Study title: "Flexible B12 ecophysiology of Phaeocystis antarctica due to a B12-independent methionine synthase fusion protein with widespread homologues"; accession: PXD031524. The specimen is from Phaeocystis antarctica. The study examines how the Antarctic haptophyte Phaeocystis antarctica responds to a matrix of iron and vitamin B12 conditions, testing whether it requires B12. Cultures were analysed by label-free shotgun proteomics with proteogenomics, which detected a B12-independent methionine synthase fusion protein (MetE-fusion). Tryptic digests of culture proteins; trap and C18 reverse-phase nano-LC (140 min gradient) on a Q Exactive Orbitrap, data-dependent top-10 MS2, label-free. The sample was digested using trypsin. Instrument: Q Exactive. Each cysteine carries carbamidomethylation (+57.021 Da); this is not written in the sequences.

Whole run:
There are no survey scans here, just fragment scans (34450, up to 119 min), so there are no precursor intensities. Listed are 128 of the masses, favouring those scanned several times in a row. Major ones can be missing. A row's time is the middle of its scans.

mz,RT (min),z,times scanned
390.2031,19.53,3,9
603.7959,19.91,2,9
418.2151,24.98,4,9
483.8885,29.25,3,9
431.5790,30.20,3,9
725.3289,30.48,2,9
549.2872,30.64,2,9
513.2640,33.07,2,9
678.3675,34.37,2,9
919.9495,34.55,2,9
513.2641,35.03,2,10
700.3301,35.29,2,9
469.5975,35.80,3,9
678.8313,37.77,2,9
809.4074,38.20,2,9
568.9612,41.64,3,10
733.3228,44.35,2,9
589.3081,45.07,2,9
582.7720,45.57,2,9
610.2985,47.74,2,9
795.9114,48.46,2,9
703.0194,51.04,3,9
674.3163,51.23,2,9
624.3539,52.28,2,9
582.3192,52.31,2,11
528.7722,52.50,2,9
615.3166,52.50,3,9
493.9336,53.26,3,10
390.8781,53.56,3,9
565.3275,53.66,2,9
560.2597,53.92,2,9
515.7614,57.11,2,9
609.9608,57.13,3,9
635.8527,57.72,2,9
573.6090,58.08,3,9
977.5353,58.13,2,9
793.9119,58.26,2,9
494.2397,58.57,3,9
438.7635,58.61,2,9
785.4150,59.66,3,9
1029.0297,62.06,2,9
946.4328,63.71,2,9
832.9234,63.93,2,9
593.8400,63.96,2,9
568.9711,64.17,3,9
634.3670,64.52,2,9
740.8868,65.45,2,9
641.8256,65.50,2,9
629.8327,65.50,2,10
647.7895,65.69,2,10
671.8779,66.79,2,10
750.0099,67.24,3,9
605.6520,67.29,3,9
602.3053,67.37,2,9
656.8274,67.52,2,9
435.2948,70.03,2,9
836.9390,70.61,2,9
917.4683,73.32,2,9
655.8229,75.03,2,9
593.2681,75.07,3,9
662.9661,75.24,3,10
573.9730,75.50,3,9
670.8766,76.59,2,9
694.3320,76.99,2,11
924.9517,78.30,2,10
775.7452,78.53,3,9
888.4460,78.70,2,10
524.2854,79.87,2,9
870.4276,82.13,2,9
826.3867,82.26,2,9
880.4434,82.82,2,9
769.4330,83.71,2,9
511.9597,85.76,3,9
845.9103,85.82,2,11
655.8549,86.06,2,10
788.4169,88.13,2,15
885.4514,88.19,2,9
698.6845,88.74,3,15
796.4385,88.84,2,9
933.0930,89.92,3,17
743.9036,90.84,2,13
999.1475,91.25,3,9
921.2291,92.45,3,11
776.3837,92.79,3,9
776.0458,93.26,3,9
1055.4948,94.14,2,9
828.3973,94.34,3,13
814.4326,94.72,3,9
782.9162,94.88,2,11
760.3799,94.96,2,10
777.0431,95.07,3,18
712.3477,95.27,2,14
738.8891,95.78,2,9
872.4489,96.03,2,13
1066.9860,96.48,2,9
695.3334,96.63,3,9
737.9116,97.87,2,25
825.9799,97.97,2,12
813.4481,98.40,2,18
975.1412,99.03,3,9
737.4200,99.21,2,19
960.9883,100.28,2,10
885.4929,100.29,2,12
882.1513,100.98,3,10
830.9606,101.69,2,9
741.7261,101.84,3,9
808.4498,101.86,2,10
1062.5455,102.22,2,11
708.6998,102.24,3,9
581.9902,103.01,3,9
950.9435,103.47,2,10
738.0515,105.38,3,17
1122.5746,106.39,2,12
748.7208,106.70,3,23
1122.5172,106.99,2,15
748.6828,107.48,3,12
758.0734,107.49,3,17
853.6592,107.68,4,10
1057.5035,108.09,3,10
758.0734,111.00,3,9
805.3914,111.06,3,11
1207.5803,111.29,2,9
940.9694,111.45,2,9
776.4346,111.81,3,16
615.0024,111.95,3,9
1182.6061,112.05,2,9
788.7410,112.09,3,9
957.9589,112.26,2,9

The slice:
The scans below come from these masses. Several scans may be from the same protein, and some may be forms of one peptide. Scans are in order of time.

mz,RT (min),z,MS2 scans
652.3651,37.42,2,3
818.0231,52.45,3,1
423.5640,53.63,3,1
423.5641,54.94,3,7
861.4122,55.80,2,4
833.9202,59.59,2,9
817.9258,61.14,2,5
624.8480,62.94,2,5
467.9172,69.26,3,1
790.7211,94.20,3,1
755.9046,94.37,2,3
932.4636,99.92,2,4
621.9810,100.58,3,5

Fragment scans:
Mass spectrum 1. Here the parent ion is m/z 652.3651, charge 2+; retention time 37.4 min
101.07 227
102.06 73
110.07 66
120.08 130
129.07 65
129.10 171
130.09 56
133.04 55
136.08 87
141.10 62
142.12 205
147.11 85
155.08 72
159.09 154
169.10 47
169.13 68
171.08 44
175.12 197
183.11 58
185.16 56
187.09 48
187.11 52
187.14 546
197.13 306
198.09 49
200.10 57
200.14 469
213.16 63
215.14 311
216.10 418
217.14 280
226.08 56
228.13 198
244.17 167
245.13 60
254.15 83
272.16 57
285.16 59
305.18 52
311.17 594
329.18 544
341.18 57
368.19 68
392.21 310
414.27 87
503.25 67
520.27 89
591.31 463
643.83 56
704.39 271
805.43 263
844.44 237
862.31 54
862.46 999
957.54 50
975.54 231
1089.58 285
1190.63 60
Peptide call: ITNLGTIAQSGTK 99%
Matched peaks: 862.46 [y9], 311.17 [b3-H2O], 187.14 [a2], 329.18 [b3], 200.14 [internal NL-CO], 591.31 [y6], 216.10 [internal TN], 215.14 [b2], 392.21 [y4], 197.13 [b2-H2O], 1089.58 [y11], 704.39 [y7], 805.43 [y8], 844.44 [y9-H2O], 975.54 [y10], 101.07 [immonium Q], 228.13 [internal NL], 129.10 [y1-H2O], 520.27 [y5], 147.11 [y1], 254.15 [internal LGT-H2O], 503.25 [y5-NH3], 1190.63 [y12], 285.16 [internal NLG], 200.10 [internal AQ], 272.16 [internal LGT], 130.09 [y1-NH3], 305.18 [y3], 957.54 [y10-H2O], 198.09 [internal TN-H2O]

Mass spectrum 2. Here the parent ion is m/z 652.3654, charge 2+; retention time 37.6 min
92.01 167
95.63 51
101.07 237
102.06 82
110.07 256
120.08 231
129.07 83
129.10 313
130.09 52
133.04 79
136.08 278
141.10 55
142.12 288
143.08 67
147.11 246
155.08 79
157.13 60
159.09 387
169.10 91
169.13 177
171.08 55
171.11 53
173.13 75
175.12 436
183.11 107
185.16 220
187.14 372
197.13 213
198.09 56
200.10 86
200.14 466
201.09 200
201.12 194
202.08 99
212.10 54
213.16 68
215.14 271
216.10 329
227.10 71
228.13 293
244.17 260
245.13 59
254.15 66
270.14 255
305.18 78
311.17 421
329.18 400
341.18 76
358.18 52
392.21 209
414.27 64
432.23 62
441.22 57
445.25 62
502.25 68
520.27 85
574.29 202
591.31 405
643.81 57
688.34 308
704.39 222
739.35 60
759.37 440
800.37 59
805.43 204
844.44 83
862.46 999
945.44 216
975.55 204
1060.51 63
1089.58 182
Same precursor as scan 1 and at about the same time. Recurring here: scan 1's y4, y5, y6, y7, y8, y9, y10 and y11.
Peptide call: ITNLGTIAQSGTK 99%
Matched peaks: 862.46 [y9], 311.17 [b3-H2O], 591.31 [y6], 329.18 [b3], 187.14 [a2], 129.10 [y1-H2O], 215.14 [b2], 147.11 [y1], 101.07 [immonium Q], 704.39 [y7], 197.13 [b2-H2O], 392.21 [y4], 805.43 [y8], 975.55 [y10], 1089.58 [y11], 520.27 [y5], 844.44 [y9-H2O], 305.18 [y3], 130.09 [y1-NH3]

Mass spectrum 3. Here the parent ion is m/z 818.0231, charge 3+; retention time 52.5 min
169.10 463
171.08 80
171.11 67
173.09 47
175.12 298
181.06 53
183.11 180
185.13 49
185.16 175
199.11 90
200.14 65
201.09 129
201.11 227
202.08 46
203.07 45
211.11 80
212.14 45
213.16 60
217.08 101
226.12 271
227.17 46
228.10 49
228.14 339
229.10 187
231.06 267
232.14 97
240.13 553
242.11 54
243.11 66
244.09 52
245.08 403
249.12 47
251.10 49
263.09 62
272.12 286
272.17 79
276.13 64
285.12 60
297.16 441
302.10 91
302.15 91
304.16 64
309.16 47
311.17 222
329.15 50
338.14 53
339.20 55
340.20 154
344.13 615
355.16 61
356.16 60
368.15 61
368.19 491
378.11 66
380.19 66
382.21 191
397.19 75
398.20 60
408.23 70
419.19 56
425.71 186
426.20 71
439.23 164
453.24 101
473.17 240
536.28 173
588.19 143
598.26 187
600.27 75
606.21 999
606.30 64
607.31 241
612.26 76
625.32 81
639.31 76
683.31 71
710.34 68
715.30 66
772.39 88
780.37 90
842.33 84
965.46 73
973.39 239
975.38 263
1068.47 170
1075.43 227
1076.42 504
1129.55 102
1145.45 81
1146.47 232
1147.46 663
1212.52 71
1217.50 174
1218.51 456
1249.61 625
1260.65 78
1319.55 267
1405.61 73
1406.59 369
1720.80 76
Peptide call: DDAPAAAAAADATGAPAAPAAGAPMDED 90%
Matched peaks: 606.21 [y5], 245.08 [y2-H2O], 231.06 [b2], 973.39 [y10], 588.19 [y5-H2O], 302.10 [b3], 612.26 [b7], 1212.52 [y13], 378.11 [y3], 263.09 [y2], 203.07 [a2]

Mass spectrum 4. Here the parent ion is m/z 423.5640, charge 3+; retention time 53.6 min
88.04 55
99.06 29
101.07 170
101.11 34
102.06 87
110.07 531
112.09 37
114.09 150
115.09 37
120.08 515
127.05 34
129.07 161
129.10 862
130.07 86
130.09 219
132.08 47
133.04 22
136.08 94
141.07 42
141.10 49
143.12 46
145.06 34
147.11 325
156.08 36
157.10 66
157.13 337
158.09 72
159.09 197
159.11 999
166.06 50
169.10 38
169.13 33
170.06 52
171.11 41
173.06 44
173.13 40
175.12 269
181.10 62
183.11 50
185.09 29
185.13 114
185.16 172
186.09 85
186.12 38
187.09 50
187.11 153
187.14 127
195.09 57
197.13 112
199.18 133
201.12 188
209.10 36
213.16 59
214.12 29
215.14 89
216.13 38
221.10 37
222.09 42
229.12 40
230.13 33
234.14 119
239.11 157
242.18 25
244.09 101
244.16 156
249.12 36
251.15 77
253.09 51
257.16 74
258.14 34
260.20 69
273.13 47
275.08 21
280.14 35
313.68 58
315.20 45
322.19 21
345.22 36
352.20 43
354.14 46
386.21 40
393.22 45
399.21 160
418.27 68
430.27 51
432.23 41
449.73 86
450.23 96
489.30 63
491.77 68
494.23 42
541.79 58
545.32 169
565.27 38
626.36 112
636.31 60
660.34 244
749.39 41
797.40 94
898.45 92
Peptide call: AGGVGDAIHAALSK at M+2 90%
Matched peaks: 129.10 [y1-H2O], 110.07 [immonium H], 147.11 [y1], 130.09 [y1-NH3], 201.12 [y4-NH3^2], 101.07 [a2], 129.07 [b2], 234.14 [y2], 626.36 [y6], 244.09 [internal GDA], 186.09 [b3], 158.09 [a3], 491.77 [y10^2], 418.27 [y4], 489.30 [y5], 313.68 [y6^2], 88.04 [immonium D], 393.22 [internal AIHA], 216.13 [y2-H2O], 280.14 [internal HAA], 101.11 [immonium K], 214.12 [internal GGV], 322.19 [internal AIH]

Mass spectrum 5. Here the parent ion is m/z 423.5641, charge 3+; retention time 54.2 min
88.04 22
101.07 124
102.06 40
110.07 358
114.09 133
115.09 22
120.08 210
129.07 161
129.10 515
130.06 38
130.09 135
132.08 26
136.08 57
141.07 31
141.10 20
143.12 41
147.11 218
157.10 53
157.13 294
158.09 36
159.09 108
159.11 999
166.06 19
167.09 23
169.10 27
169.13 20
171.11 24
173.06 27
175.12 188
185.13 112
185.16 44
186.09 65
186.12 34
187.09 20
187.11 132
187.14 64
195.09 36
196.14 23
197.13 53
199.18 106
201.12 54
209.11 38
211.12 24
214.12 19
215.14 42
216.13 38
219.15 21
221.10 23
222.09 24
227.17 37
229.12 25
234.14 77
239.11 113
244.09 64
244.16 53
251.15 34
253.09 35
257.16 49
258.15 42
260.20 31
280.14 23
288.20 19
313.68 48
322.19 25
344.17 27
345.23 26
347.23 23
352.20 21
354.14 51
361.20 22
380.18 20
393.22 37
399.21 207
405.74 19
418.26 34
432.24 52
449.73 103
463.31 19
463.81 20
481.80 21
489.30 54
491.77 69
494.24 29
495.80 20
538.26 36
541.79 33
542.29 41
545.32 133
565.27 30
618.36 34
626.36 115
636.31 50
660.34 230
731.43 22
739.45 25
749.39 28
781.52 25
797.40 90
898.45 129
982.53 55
Peptide call: AGGVGDAIHAALSK at M+2 90%
Matched peaks: 129.10 [y1-H2O], 110.07 [immonium H], 147.11 [y1], 129.07 [b2], 130.09 [y1-NH3], 101.07 [a2], 626.36 [y6], 234.14 [y2], 491.77 [y10^2], 186.09 [b3], 244.09 [internal GDA], 982.53 [y10], 489.30 [y5], 201.12 [y4-NH3^2], 313.68 [y6^2], 216.13 [y2-H2O], 393.22 [internal AIHA], 158.09 [a3], 418.26 [y4], 322.19 [internal AIH], 739.45 [y7], 280.14 [internal HAA], 347.23 [y3], 88.04 [immonium D], 405.74 [y8^2], 214.12 [internal GGV]

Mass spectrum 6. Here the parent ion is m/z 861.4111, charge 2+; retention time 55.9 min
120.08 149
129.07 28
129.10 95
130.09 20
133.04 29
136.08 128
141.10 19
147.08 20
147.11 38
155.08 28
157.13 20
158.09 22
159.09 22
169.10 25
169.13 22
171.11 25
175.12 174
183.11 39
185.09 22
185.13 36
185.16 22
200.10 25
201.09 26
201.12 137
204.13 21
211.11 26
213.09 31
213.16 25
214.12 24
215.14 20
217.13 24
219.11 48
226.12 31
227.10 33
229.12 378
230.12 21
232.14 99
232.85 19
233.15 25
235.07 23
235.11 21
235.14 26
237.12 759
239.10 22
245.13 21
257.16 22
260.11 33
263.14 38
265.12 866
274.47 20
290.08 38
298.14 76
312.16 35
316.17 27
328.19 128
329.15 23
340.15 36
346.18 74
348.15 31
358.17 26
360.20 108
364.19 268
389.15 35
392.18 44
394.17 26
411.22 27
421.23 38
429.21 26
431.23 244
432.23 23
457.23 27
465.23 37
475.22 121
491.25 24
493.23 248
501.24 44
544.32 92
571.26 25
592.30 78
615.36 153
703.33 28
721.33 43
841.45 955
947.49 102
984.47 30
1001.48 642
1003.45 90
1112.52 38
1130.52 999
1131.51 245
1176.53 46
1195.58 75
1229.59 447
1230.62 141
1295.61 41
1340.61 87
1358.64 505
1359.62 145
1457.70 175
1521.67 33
Peptide call: TYVEVECPEALAQGR 99%
Matched peaks: 1130.52 [y10], 841.45 [y8], 265.12 [b2], 237.12 [a2], 1001.48 [y9], 1358.64 [y12], 1229.59 [y11], 229.12 [internal VE], 364.19 [b3], 493.23 [b4], 431.23 [y4], 1457.70 [y13], 175.12 [y1], 615.36 [y6], 201.12 [internal VE-CO], 136.08 [immonium Y], 328.19 [internal VEV], 475.22 [b4-H2O], 360.20 [y3], 232.14 [y2], 544.32 [y5], 592.30 [b5], 298.14 [internal PEA], 346.18 [b3-H2O], 392.18 [internal YVE], 501.24 [y9^2], 421.23 [y8^2], 290.08 [internal EC], 1112.52 [y10-H2O], 263.14 [internal YV], 465.23 [a4], 185.13 [internal AL], 389.15 [internal VEC], 227.10 [internal PE], 133.04 [immonium C(cam)], 703.33 [b6-H2O], 457.23 [internal VEVE], 411.22 [internal PEAL], 201.09 [internal EA], 235.14 [internal YV-CO], 211.11 [internal VE-H2O], 200.10 [internal AQ], 491.25 [internal YVEV], 158.09 [y1-NH3], 157.13 [internal AL-CO]

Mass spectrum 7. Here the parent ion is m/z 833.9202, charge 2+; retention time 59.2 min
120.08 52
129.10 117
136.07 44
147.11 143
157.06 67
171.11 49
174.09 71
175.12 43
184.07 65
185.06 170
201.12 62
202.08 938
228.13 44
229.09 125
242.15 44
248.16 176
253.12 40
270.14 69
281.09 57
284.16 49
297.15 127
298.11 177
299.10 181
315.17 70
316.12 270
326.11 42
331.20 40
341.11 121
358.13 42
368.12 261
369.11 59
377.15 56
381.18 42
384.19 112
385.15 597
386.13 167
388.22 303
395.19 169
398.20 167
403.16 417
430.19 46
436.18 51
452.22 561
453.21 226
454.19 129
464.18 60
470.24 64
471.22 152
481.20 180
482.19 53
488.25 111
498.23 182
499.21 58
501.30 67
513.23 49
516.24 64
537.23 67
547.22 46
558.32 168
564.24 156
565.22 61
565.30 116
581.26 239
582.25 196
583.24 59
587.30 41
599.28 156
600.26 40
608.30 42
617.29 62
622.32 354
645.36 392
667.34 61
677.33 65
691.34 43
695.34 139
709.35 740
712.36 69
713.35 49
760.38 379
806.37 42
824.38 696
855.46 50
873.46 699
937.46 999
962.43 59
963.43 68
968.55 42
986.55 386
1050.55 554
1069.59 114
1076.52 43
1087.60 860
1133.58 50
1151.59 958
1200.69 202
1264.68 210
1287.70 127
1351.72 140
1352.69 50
Peptide call: SNNSLTIIDSGIGM(ox)TK 99%
Matched peaks: 937.46 [y9], 1151.59 [y11], 202.08 [b2], 1087.60 [y11-CH4SO], 709.35 [y7], 873.46 [y9-CH4SO], 824.38 [y8], 385.15 [b4-H2O], 452.22 [y4], 1050.55 [y10], 403.16 [b4], 645.36 [y7-CH4SO], 986.55 [y10-CH4SO], 760.38 [y8-CH4SO], 622.32 [y6], 388.22 [y4-CH4SO], 316.12 [b3], 1264.68 [y12], 498.23 [b5-H2O], 299.10 [b3-NH3], 298.11 [b3-H2O], 248.16 [y2], 185.06 [b2-NH3], 395.19 [y3], 558.32 [y6-CH4SO], 386.13 [b4-NH3], 599.28 [b6-H2O], 147.11 [y1], 1351.72 [y13], 297.15 [internal NSL-H2O], 1287.70 [y13-CH4SO], 229.09 [internal NN], 129.10 [y1-H2O], 565.30 [y5], 488.25 [a5], 174.09 [a2], 315.17 [internal NSL], 712.36 [b7-H2O], 501.30 [y5-CH4SO], 184.07 [b2-H2O], 516.24 [b5], 201.12 [internal SL], 617.29 [b6], 499.21 [b5-NH3], 1133.58 [y11-H2O], 171.11 [internal GI], 228.13 [internal GIG], 691.34 [y7-H2O], 806.37 [y8-H2O], 331.20 [y3-CH4SO], 600.26 [b6-NH3]

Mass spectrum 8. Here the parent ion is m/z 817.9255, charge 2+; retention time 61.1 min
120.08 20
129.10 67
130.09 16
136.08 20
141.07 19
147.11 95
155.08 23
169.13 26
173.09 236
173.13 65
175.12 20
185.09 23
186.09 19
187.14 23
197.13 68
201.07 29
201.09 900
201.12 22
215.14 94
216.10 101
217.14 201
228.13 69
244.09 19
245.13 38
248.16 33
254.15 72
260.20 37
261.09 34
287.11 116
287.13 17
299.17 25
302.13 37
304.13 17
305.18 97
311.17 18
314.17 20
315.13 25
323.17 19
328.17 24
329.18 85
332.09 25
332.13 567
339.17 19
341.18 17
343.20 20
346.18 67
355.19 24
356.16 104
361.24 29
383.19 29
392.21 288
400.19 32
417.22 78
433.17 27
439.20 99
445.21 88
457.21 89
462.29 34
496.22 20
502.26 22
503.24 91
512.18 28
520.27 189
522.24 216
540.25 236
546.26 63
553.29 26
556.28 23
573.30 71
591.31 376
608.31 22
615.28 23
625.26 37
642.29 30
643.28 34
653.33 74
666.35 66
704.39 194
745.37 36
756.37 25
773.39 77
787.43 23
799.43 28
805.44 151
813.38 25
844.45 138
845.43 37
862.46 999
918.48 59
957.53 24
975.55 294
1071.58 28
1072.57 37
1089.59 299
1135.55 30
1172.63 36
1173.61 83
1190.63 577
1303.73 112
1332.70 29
Against scan 2, the neutral mass is about 331.12 Da heavier. Recurring here: scan 2's y4, y5, y6, y7, y8, y9, y10 and y11. Moved by the same mass: that scan's b2 to 546.26 (b5 here).
Peptide call: AEMITNLGTIAQSGTK 99%
Matched peaks: 862.46 [y9], 201.09 [b2], 1190.63 [y12], 332.13 [b3], 591.31 [y6], 1089.59 [y11], 975.55 [y10], 392.21 [y4], 173.09 [a2], 217.14 [internal MI-CO], 704.39 [y7], 520.27 [y5], 805.44 [y8], 844.45 [y9-H2O], 1303.73 [y13], 216.10 [internal TN], 305.18 [y3], 147.11 [y1], 215.14 [internal IT], 503.24 [y5-NH3], 445.21 [b4], 329.18 [internal ITN], 1173.61 [y12-NH3], 417.22 [a4], 773.39 [b7], 573.30 [y6-H2O], 228.13 [internal NL], 197.13 [internal IT-H2O], 129.10 [y1-H2O], 346.18 [internal MIT], 546.26 [b5], 245.13 [internal MI], 1072.57 [y11-NH3], 845.43 [y9-NH3], 1172.63 [y12-H2O], 643.28 [b6-NH3], 261.09 [internal EM], 248.16 [y2], 642.29 [b6-H2O], 1071.58 [y11-H2O], 813.38 [b8-NH3], 957.53 [y10-H2O], 328.17 [internal MIT-H2O], 187.14 [internal IT-CO], 787.43 [y8-H2O], 502.26 [y5-H2O], 343.20 [internal GTIA], 311.17 [internal ITN-H2O], 287.13 [internal AQS], 304.13 [a3], 130.09 [y1-NH3]

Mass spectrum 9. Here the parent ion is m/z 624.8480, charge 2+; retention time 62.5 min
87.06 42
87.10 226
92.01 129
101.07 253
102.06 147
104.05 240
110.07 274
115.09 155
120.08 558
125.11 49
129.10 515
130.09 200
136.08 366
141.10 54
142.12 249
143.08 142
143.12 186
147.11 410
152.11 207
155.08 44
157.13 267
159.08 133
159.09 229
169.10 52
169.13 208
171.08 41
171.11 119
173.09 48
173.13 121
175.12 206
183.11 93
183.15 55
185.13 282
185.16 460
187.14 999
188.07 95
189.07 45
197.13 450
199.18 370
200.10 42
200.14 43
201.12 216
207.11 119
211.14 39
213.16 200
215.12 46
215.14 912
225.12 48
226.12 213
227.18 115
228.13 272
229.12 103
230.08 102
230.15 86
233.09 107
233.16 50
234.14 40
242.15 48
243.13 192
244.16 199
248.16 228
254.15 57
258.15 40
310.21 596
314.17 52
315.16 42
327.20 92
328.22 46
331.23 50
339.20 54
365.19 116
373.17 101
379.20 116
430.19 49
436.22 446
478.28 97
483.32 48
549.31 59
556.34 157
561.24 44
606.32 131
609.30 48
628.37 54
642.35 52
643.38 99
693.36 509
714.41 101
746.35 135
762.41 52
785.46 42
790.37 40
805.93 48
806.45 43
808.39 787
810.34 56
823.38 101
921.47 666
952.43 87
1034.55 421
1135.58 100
Peptide call: LTIIDSGIGMTK 99%
Matched peaks: 187.14 [a2], 215.14 [b2], 808.39 [y8], 921.47 [y9], 310.21 [b3-H2O], 129.10 [y1-H2O], 693.36 [y7], 197.13 [b2-H2O], 436.22 [y4], 1034.55 [y10], 147.11 [y1], 199.18 [internal II-CO], 228.13 [internal GIG], 104.05 [immonium M], 248.16 [y2], 201.12 [internal ID-CO], 130.09 [y1-NH3], 143.12 [internal GI-CO], 606.32 [y6], 171.11 [internal GI], 379.20 [y3], 227.18 [internal II], 233.09 [internal MT], 229.12 [internal ID], 373.17 [internal IDSG], 230.15 [y2-H2O], 549.31 [y5], 328.22 [b3], 189.07 [internal GM], 315.16 [internal SGIG], 790.37 [y8-H2O], 258.15 [internal SGI]

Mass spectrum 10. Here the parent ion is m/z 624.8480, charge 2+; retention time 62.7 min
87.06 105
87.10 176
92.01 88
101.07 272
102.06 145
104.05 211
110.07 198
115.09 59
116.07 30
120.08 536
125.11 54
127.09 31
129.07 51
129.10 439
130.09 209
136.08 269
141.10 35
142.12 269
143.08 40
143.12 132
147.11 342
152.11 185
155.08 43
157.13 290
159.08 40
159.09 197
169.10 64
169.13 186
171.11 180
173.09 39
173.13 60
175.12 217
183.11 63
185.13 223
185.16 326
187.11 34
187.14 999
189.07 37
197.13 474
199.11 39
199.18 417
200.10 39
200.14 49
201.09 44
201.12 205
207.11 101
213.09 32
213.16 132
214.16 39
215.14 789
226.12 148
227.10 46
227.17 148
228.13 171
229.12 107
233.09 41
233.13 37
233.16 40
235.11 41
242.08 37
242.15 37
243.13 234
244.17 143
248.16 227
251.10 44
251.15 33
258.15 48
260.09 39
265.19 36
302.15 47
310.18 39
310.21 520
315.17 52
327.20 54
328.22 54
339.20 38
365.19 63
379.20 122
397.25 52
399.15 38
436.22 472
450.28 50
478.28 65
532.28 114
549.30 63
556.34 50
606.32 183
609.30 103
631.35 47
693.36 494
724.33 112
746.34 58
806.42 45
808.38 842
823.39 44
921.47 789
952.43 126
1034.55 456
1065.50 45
Same precursor as scan 9 and at about the same time. Shared peaks include scan 9's y3, y4, y5, y6, y7, y8, y9 and y10.
Peptide call: LTIIDSGIGMTK 99%
Matched peaks: 187.14 [a2], 808.38 [y8], 215.14 [b2], 921.47 [y9], 310.21 [b3-H2O], 693.36 [y7], 197.13 [b2-H2O], 436.22 [y4], 1034.55 [y10], 129.10 [y1-H2O], 199.18 [internal II-CO], 147.11 [y1], 248.16 [y2], 104.05 [immonium M], 130.09 [y1-NH3], 201.12 [internal ID-CO], 606.32 [y6], 171.11 [internal GI], 228.13 [internal GIG], 227.17 [internal II], 143.12 [internal GI-CO], 379.20 [y3], 532.28 [y5-NH3], 229.12 [internal ID], 549.30 [y5], 328.22 [b3], 315.17 [internal SGIG], 258.15 [internal SGI], 302.15 [internal IGM], 233.09 [internal MT], 260.09 [internal DSG], 189.07 [internal GM], 242.08 [internal DSG-H2O]

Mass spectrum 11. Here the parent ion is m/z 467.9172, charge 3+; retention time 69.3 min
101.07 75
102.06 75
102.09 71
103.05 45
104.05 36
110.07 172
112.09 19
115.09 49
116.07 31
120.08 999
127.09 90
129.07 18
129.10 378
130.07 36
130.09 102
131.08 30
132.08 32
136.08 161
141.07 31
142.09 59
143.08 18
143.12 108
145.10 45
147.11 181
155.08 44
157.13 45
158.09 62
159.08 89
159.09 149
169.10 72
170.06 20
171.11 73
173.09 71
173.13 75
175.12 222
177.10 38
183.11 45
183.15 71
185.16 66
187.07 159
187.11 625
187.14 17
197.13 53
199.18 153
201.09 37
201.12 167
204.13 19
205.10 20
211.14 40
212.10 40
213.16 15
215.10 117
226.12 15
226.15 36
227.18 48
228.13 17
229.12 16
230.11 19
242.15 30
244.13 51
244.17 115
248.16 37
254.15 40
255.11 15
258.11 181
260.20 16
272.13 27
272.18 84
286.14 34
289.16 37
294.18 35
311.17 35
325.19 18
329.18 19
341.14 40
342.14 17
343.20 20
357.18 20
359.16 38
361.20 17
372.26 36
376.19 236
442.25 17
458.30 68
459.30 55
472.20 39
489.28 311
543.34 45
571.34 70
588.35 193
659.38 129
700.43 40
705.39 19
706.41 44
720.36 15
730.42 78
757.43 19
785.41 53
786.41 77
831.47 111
Peptide call: DVGEAVTAAVLSNR 99%
Matched peaks: 187.11 [a2], 489.28 [y4], 376.19 [y3], 175.12 [y1], 588.35 [y5], 258.11 [internal GEA], 659.38 [y6], 215.10 [b2], 831.47 [y8], 730.42 [y7], 102.06 [immonium E], 158.09 [y1-NH3], 244.13 [a3], 472.20 [b5], 359.16 [y3-NH3], 289.16 [y2], 286.14 [internal VGE], 242.15 [internal AAV], 272.13 [y2-NH3], 343.20 [internal AVTA], 357.18 [internal VGEA], 112.09 [immonium R-NH3]

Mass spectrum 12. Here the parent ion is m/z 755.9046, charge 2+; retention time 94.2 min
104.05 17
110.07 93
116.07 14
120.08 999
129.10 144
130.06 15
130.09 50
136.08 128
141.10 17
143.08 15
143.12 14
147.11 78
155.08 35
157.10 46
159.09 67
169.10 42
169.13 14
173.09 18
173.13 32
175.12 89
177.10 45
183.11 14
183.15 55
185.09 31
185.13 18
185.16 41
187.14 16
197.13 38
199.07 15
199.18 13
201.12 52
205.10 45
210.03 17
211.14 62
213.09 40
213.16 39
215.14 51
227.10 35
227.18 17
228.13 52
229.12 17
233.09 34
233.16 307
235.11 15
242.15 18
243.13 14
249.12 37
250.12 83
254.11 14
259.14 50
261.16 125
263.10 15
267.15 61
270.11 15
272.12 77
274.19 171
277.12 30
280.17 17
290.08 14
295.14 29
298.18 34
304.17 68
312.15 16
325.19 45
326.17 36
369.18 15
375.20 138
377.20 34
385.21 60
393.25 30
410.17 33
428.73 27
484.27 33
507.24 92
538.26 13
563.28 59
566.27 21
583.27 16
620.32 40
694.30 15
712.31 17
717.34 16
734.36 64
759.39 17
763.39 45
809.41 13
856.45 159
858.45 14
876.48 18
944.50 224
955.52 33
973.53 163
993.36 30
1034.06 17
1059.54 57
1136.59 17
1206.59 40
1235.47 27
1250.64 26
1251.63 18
Peptide call: FINYPISLWTEK 99%
Matched peaks: 120.08 [immonium F], 233.16 [a2], 973.53 [y8], 129.10 [y1-H2O], 375.20 [b3], 136.08 [immonium Y], 261.16 [b2], 147.11 [y1], 159.09 [immonium W], 211.14 [internal PI], 563.28 [y4], 183.15 [internal PI-CO], 228.13 [internal IN], 201.12 [internal IS], 130.09 [y1-NH3], 763.39 [y6], 298.18 [internal PIS], 377.20 [y3], 955.52 [y8-H2O], 173.13 [internal IS-CO], 1250.64 [y10], 876.48 [y7], 1136.59 [y9], 280.17 [internal PIS-H2O], 183.11 [internal IS-H2O], 538.26 [b4]

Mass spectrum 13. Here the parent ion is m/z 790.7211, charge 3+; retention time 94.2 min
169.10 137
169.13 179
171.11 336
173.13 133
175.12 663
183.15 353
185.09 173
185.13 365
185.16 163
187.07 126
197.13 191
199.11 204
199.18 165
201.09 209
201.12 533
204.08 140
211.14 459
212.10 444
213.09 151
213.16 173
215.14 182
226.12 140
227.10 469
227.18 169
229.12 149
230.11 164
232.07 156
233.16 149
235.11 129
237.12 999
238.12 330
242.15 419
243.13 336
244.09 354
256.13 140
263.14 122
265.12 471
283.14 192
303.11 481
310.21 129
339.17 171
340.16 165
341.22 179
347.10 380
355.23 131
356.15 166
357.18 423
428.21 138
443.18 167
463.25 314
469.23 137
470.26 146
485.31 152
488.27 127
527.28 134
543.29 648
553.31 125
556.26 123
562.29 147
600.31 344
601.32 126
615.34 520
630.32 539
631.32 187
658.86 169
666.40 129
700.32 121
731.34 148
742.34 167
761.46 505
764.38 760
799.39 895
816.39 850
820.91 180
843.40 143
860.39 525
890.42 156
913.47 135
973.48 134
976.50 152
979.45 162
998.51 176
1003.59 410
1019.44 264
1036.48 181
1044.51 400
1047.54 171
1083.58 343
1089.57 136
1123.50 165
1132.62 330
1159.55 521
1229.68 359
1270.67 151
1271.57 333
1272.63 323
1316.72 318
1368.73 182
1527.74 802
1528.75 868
Peptide call: AACADAGLLPSALDAIEMHGTGTK 90%
Matched peaks: 1528.75 [y15 isotope], 1527.74 [y15], 764.38 [y15^2], 860.39 [y8], 1159.55 [y11], 303.11 [b3], 357.18 [y7-H2O^2], 1044.51 [y10], 600.31 [y6], 1272.63 [y12], 463.25 [y5], 820.91 [y16^2], 356.15 [b4-H2O], 731.34 [y7], 843.40 [b9], 973.48 [y9]

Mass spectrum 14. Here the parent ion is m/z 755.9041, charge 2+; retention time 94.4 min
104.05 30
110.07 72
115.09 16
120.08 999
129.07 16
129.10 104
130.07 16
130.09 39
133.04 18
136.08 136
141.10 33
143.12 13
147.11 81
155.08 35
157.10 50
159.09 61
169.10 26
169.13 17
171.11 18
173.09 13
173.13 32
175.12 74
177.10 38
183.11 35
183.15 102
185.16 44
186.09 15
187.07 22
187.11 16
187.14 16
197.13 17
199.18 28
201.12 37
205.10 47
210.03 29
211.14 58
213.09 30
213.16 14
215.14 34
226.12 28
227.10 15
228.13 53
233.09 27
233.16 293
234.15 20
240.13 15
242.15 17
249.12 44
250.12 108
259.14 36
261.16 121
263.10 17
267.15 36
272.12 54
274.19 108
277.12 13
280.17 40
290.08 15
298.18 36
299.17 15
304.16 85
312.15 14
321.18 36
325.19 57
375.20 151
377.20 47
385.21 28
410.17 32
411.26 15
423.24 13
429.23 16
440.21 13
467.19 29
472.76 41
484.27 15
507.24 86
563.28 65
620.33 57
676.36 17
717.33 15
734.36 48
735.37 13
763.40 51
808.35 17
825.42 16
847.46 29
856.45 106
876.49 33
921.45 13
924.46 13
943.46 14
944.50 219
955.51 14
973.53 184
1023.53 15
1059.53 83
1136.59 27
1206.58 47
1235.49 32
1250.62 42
Same precursor as scan 12 and at about the same time. Recurring here: that scan's y1, y3, y4, y6, y7, y8, y9 and y10.
Peptide call: FINYPISLWTEK 99%
Matched peaks: 120.08 [immonium F], 233.16 [a2], 973.53 [y8], 375.20 [b3], 136.08 [immonium Y], 261.16 [b2], 129.10 [y1-H2O], 183.15 [internal PI-CO], 147.11 [y1], 563.28 [y4], 159.09 [immonium W], 211.14 [internal PI], 228.13 [internal IN], 763.40 [y6], 377.20 [y3], 1250.62 [y10], 280.17 [internal PIS-H2O], 130.09 [y1-NH3], 201.12 [internal IS], 298.18 [internal PIS], 183.11 [internal IS-H2O], 876.49 [y7], 173.13 [internal IS-CO], 1136.59 [y9], 676.36 [y5], 411.26 [internal PISL], 955.51 [y8-H2O]

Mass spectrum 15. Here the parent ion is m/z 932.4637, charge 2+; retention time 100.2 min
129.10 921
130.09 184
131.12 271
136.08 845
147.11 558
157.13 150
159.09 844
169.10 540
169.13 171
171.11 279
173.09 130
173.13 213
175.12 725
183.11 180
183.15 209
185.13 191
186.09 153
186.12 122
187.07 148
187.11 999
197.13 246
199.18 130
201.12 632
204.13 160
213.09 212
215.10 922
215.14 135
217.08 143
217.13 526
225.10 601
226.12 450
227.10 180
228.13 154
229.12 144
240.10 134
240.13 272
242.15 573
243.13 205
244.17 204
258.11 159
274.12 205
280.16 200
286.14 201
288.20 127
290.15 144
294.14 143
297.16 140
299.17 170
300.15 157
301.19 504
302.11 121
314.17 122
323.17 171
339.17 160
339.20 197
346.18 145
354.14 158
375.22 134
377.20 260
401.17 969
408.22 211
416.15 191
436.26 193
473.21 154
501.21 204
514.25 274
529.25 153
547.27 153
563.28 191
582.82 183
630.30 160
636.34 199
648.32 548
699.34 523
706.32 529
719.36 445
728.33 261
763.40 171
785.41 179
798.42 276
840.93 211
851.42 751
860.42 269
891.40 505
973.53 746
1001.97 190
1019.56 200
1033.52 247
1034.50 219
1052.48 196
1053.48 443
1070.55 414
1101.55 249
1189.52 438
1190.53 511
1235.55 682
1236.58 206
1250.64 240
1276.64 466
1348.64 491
Against scan 12, the neutral mass is about 353.12 Da heavier. Shared peaks include scan 12's y1, y3, y4, y6, y8 and y10. Moved by the same mass: that scan's b3 to 728.33 (b6 here), b4 to 891.40 (b7 here).
Peptide call: HSEFINYPISLWTEK 99%
Matched peaks: 129.10 [y1-H2O], 136.08 [immonium Y], 159.09 [immonium W], 973.53 [y8], 225.10 [b2], 147.11 [y1], 891.40 [b7], 728.33 [b6], 377.20 [y3], 1250.64 [y10], 501.21 [b4], 563.28 [y4], 130.09 [y1-NH3], 763.40 [y6], 354.14 [b3], 473.21 [a4]

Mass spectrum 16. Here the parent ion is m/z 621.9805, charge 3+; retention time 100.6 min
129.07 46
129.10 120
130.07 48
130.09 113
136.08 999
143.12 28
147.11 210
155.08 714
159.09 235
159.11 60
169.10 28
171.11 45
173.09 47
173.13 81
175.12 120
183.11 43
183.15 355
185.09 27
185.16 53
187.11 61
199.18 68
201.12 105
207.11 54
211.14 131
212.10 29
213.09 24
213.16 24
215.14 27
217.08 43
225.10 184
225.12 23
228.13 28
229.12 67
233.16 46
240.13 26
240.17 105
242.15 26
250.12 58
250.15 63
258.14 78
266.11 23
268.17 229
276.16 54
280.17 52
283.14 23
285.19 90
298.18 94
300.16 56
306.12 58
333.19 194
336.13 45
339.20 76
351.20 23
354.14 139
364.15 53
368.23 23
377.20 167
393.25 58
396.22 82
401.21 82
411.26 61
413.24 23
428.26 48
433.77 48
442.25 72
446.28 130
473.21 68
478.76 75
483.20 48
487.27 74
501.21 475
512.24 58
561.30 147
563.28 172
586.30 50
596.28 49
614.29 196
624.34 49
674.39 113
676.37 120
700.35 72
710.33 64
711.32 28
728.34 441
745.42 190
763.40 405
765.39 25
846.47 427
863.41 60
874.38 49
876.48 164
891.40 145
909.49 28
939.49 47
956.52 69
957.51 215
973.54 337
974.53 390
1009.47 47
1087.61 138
Same neutral mass as scan 15, in a different charge state and at about the same time. Recurring here: that scan's b4, b6, b7, y1, y3, y4, y6 and y8.
Peptide call: HSEFINYPISLWTEK 99%
Matched peaks: 136.08 [immonium Y], 501.21 [b4], 728.34 [b6], 763.40 [y6], 974.53 [y8 isotope], 183.15 [internal PI-CO], 973.54 [y8], 159.09 [immonium W], 147.11 [y1], 614.29 [b5], 225.10 [b2], 563.28 [y4], 377.20 [y3], 876.48 [y7], 891.40 [b7], 354.14 [b3], 211.14 [internal PI], 676.37 [y5], 129.10 [y1-H2O], 130.09 [y1-NH3], 201.12 [internal IS], 298.18 [internal PIS], 173.13 [internal IS-CO], 258.14 [y2-H2O], 487.27 [y8^2], 956.52 [y8-NH3], 473.21 [a4], 710.33 [b6-H2O], 411.26 [internal PISL], 276.16 [y2], 364.15 [internal SEF], 280.17 [internal PIS-H2O], 586.30 [a5], 596.28 [b5-H2O], 874.38 [b7-NH3], 483.20 [b4-H2O], 336.13 [b3-H2O], 183.11 [internal IS-H2O], 217.08 [internal SE], 228.13 [internal IN]

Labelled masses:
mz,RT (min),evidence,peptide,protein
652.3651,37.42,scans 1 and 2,ITNLGTIAQSGTK,Histidine kinase/HSP90-like ATPase domain-containing protein (A0A6T7NR60)
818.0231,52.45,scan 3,DDAPAAAAAADATGAPAAPAAGAPMDED,Proteasome subunit alpha type (A0A7S0EGJ9)
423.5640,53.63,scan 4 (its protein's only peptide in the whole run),AGGVGDAIHAALSK at M+2,Semialdehyde dehydrogenase NAD-binding domain-containing protein (A0A7S0F0Q3) (rests on one peptide)
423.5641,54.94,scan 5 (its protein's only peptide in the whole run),AGGVGDAIHAALSK at M+2,Semialdehyde dehydrogenase NAD-binding domain-containing protein (A0A7S0F0Q3) (rests on one peptide)
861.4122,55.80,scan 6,TYVEVECPEALAQGR,Uncharacterized protein (A0A7S0EQ26)
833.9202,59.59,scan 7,SNNSLTIIDSGIGM(ox)TK,Histidine kinase/HSP90-like ATPase domain-containing protein (A0A6T7NR60)
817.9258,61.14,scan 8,AEMITNLGTIAQSGTK,Histidine kinase/HSP90-like ATPase domain-containing protein (A0A6T7NR60)
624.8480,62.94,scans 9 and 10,LTIIDSGIGMTK,Histidine kinase/HSP90-like ATPase domain-containing protein (A0A6T7NR60)
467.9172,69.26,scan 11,DVGEAVTAAVLSNR,Ketosynthase family 3 (KS3) domain-containing protein (A0A7S0NDG9)
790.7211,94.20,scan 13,AACADAGLLPSALDAIEMHGTGTK,Ketosynthase family 3 (KS3) domain-containing protein (A0A7S0NDG9)
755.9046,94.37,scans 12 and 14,FINYPISLWTEK,Histidine kinase/HSP90-like ATPase domain-containing protein (A0A6T7NR60)
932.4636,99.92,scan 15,HSEFINYPISLWTEK,Histidine kinase/HSP90-like ATPase domain-containing protein (A0A6T7NR60)
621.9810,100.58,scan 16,HSEFINYPISLWTEK,Histidine kinase/HSP90-like ATPase domain-containing protein (A0A6T7NR60)

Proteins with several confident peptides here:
- Scans 1, 2, 7, 8, 9, 10, 12, 14, 15 and 16: 6 peptides of Histidine kinase/HSP90-like ATPase domain-containing protein (PANT1444_LOCUS2762, A0A6T7NR60). These scans cover residues 73-104 and 199-213 of its 707 residues.
- Scans 11 and 13: 2 peptides of Ketosynthase family 3 (KS3) domain-containing protein (PANT1444_LOCUS18837, A0A7S0NDG9). These scans cover residues 165-178 and 352-375 of its 553 residues.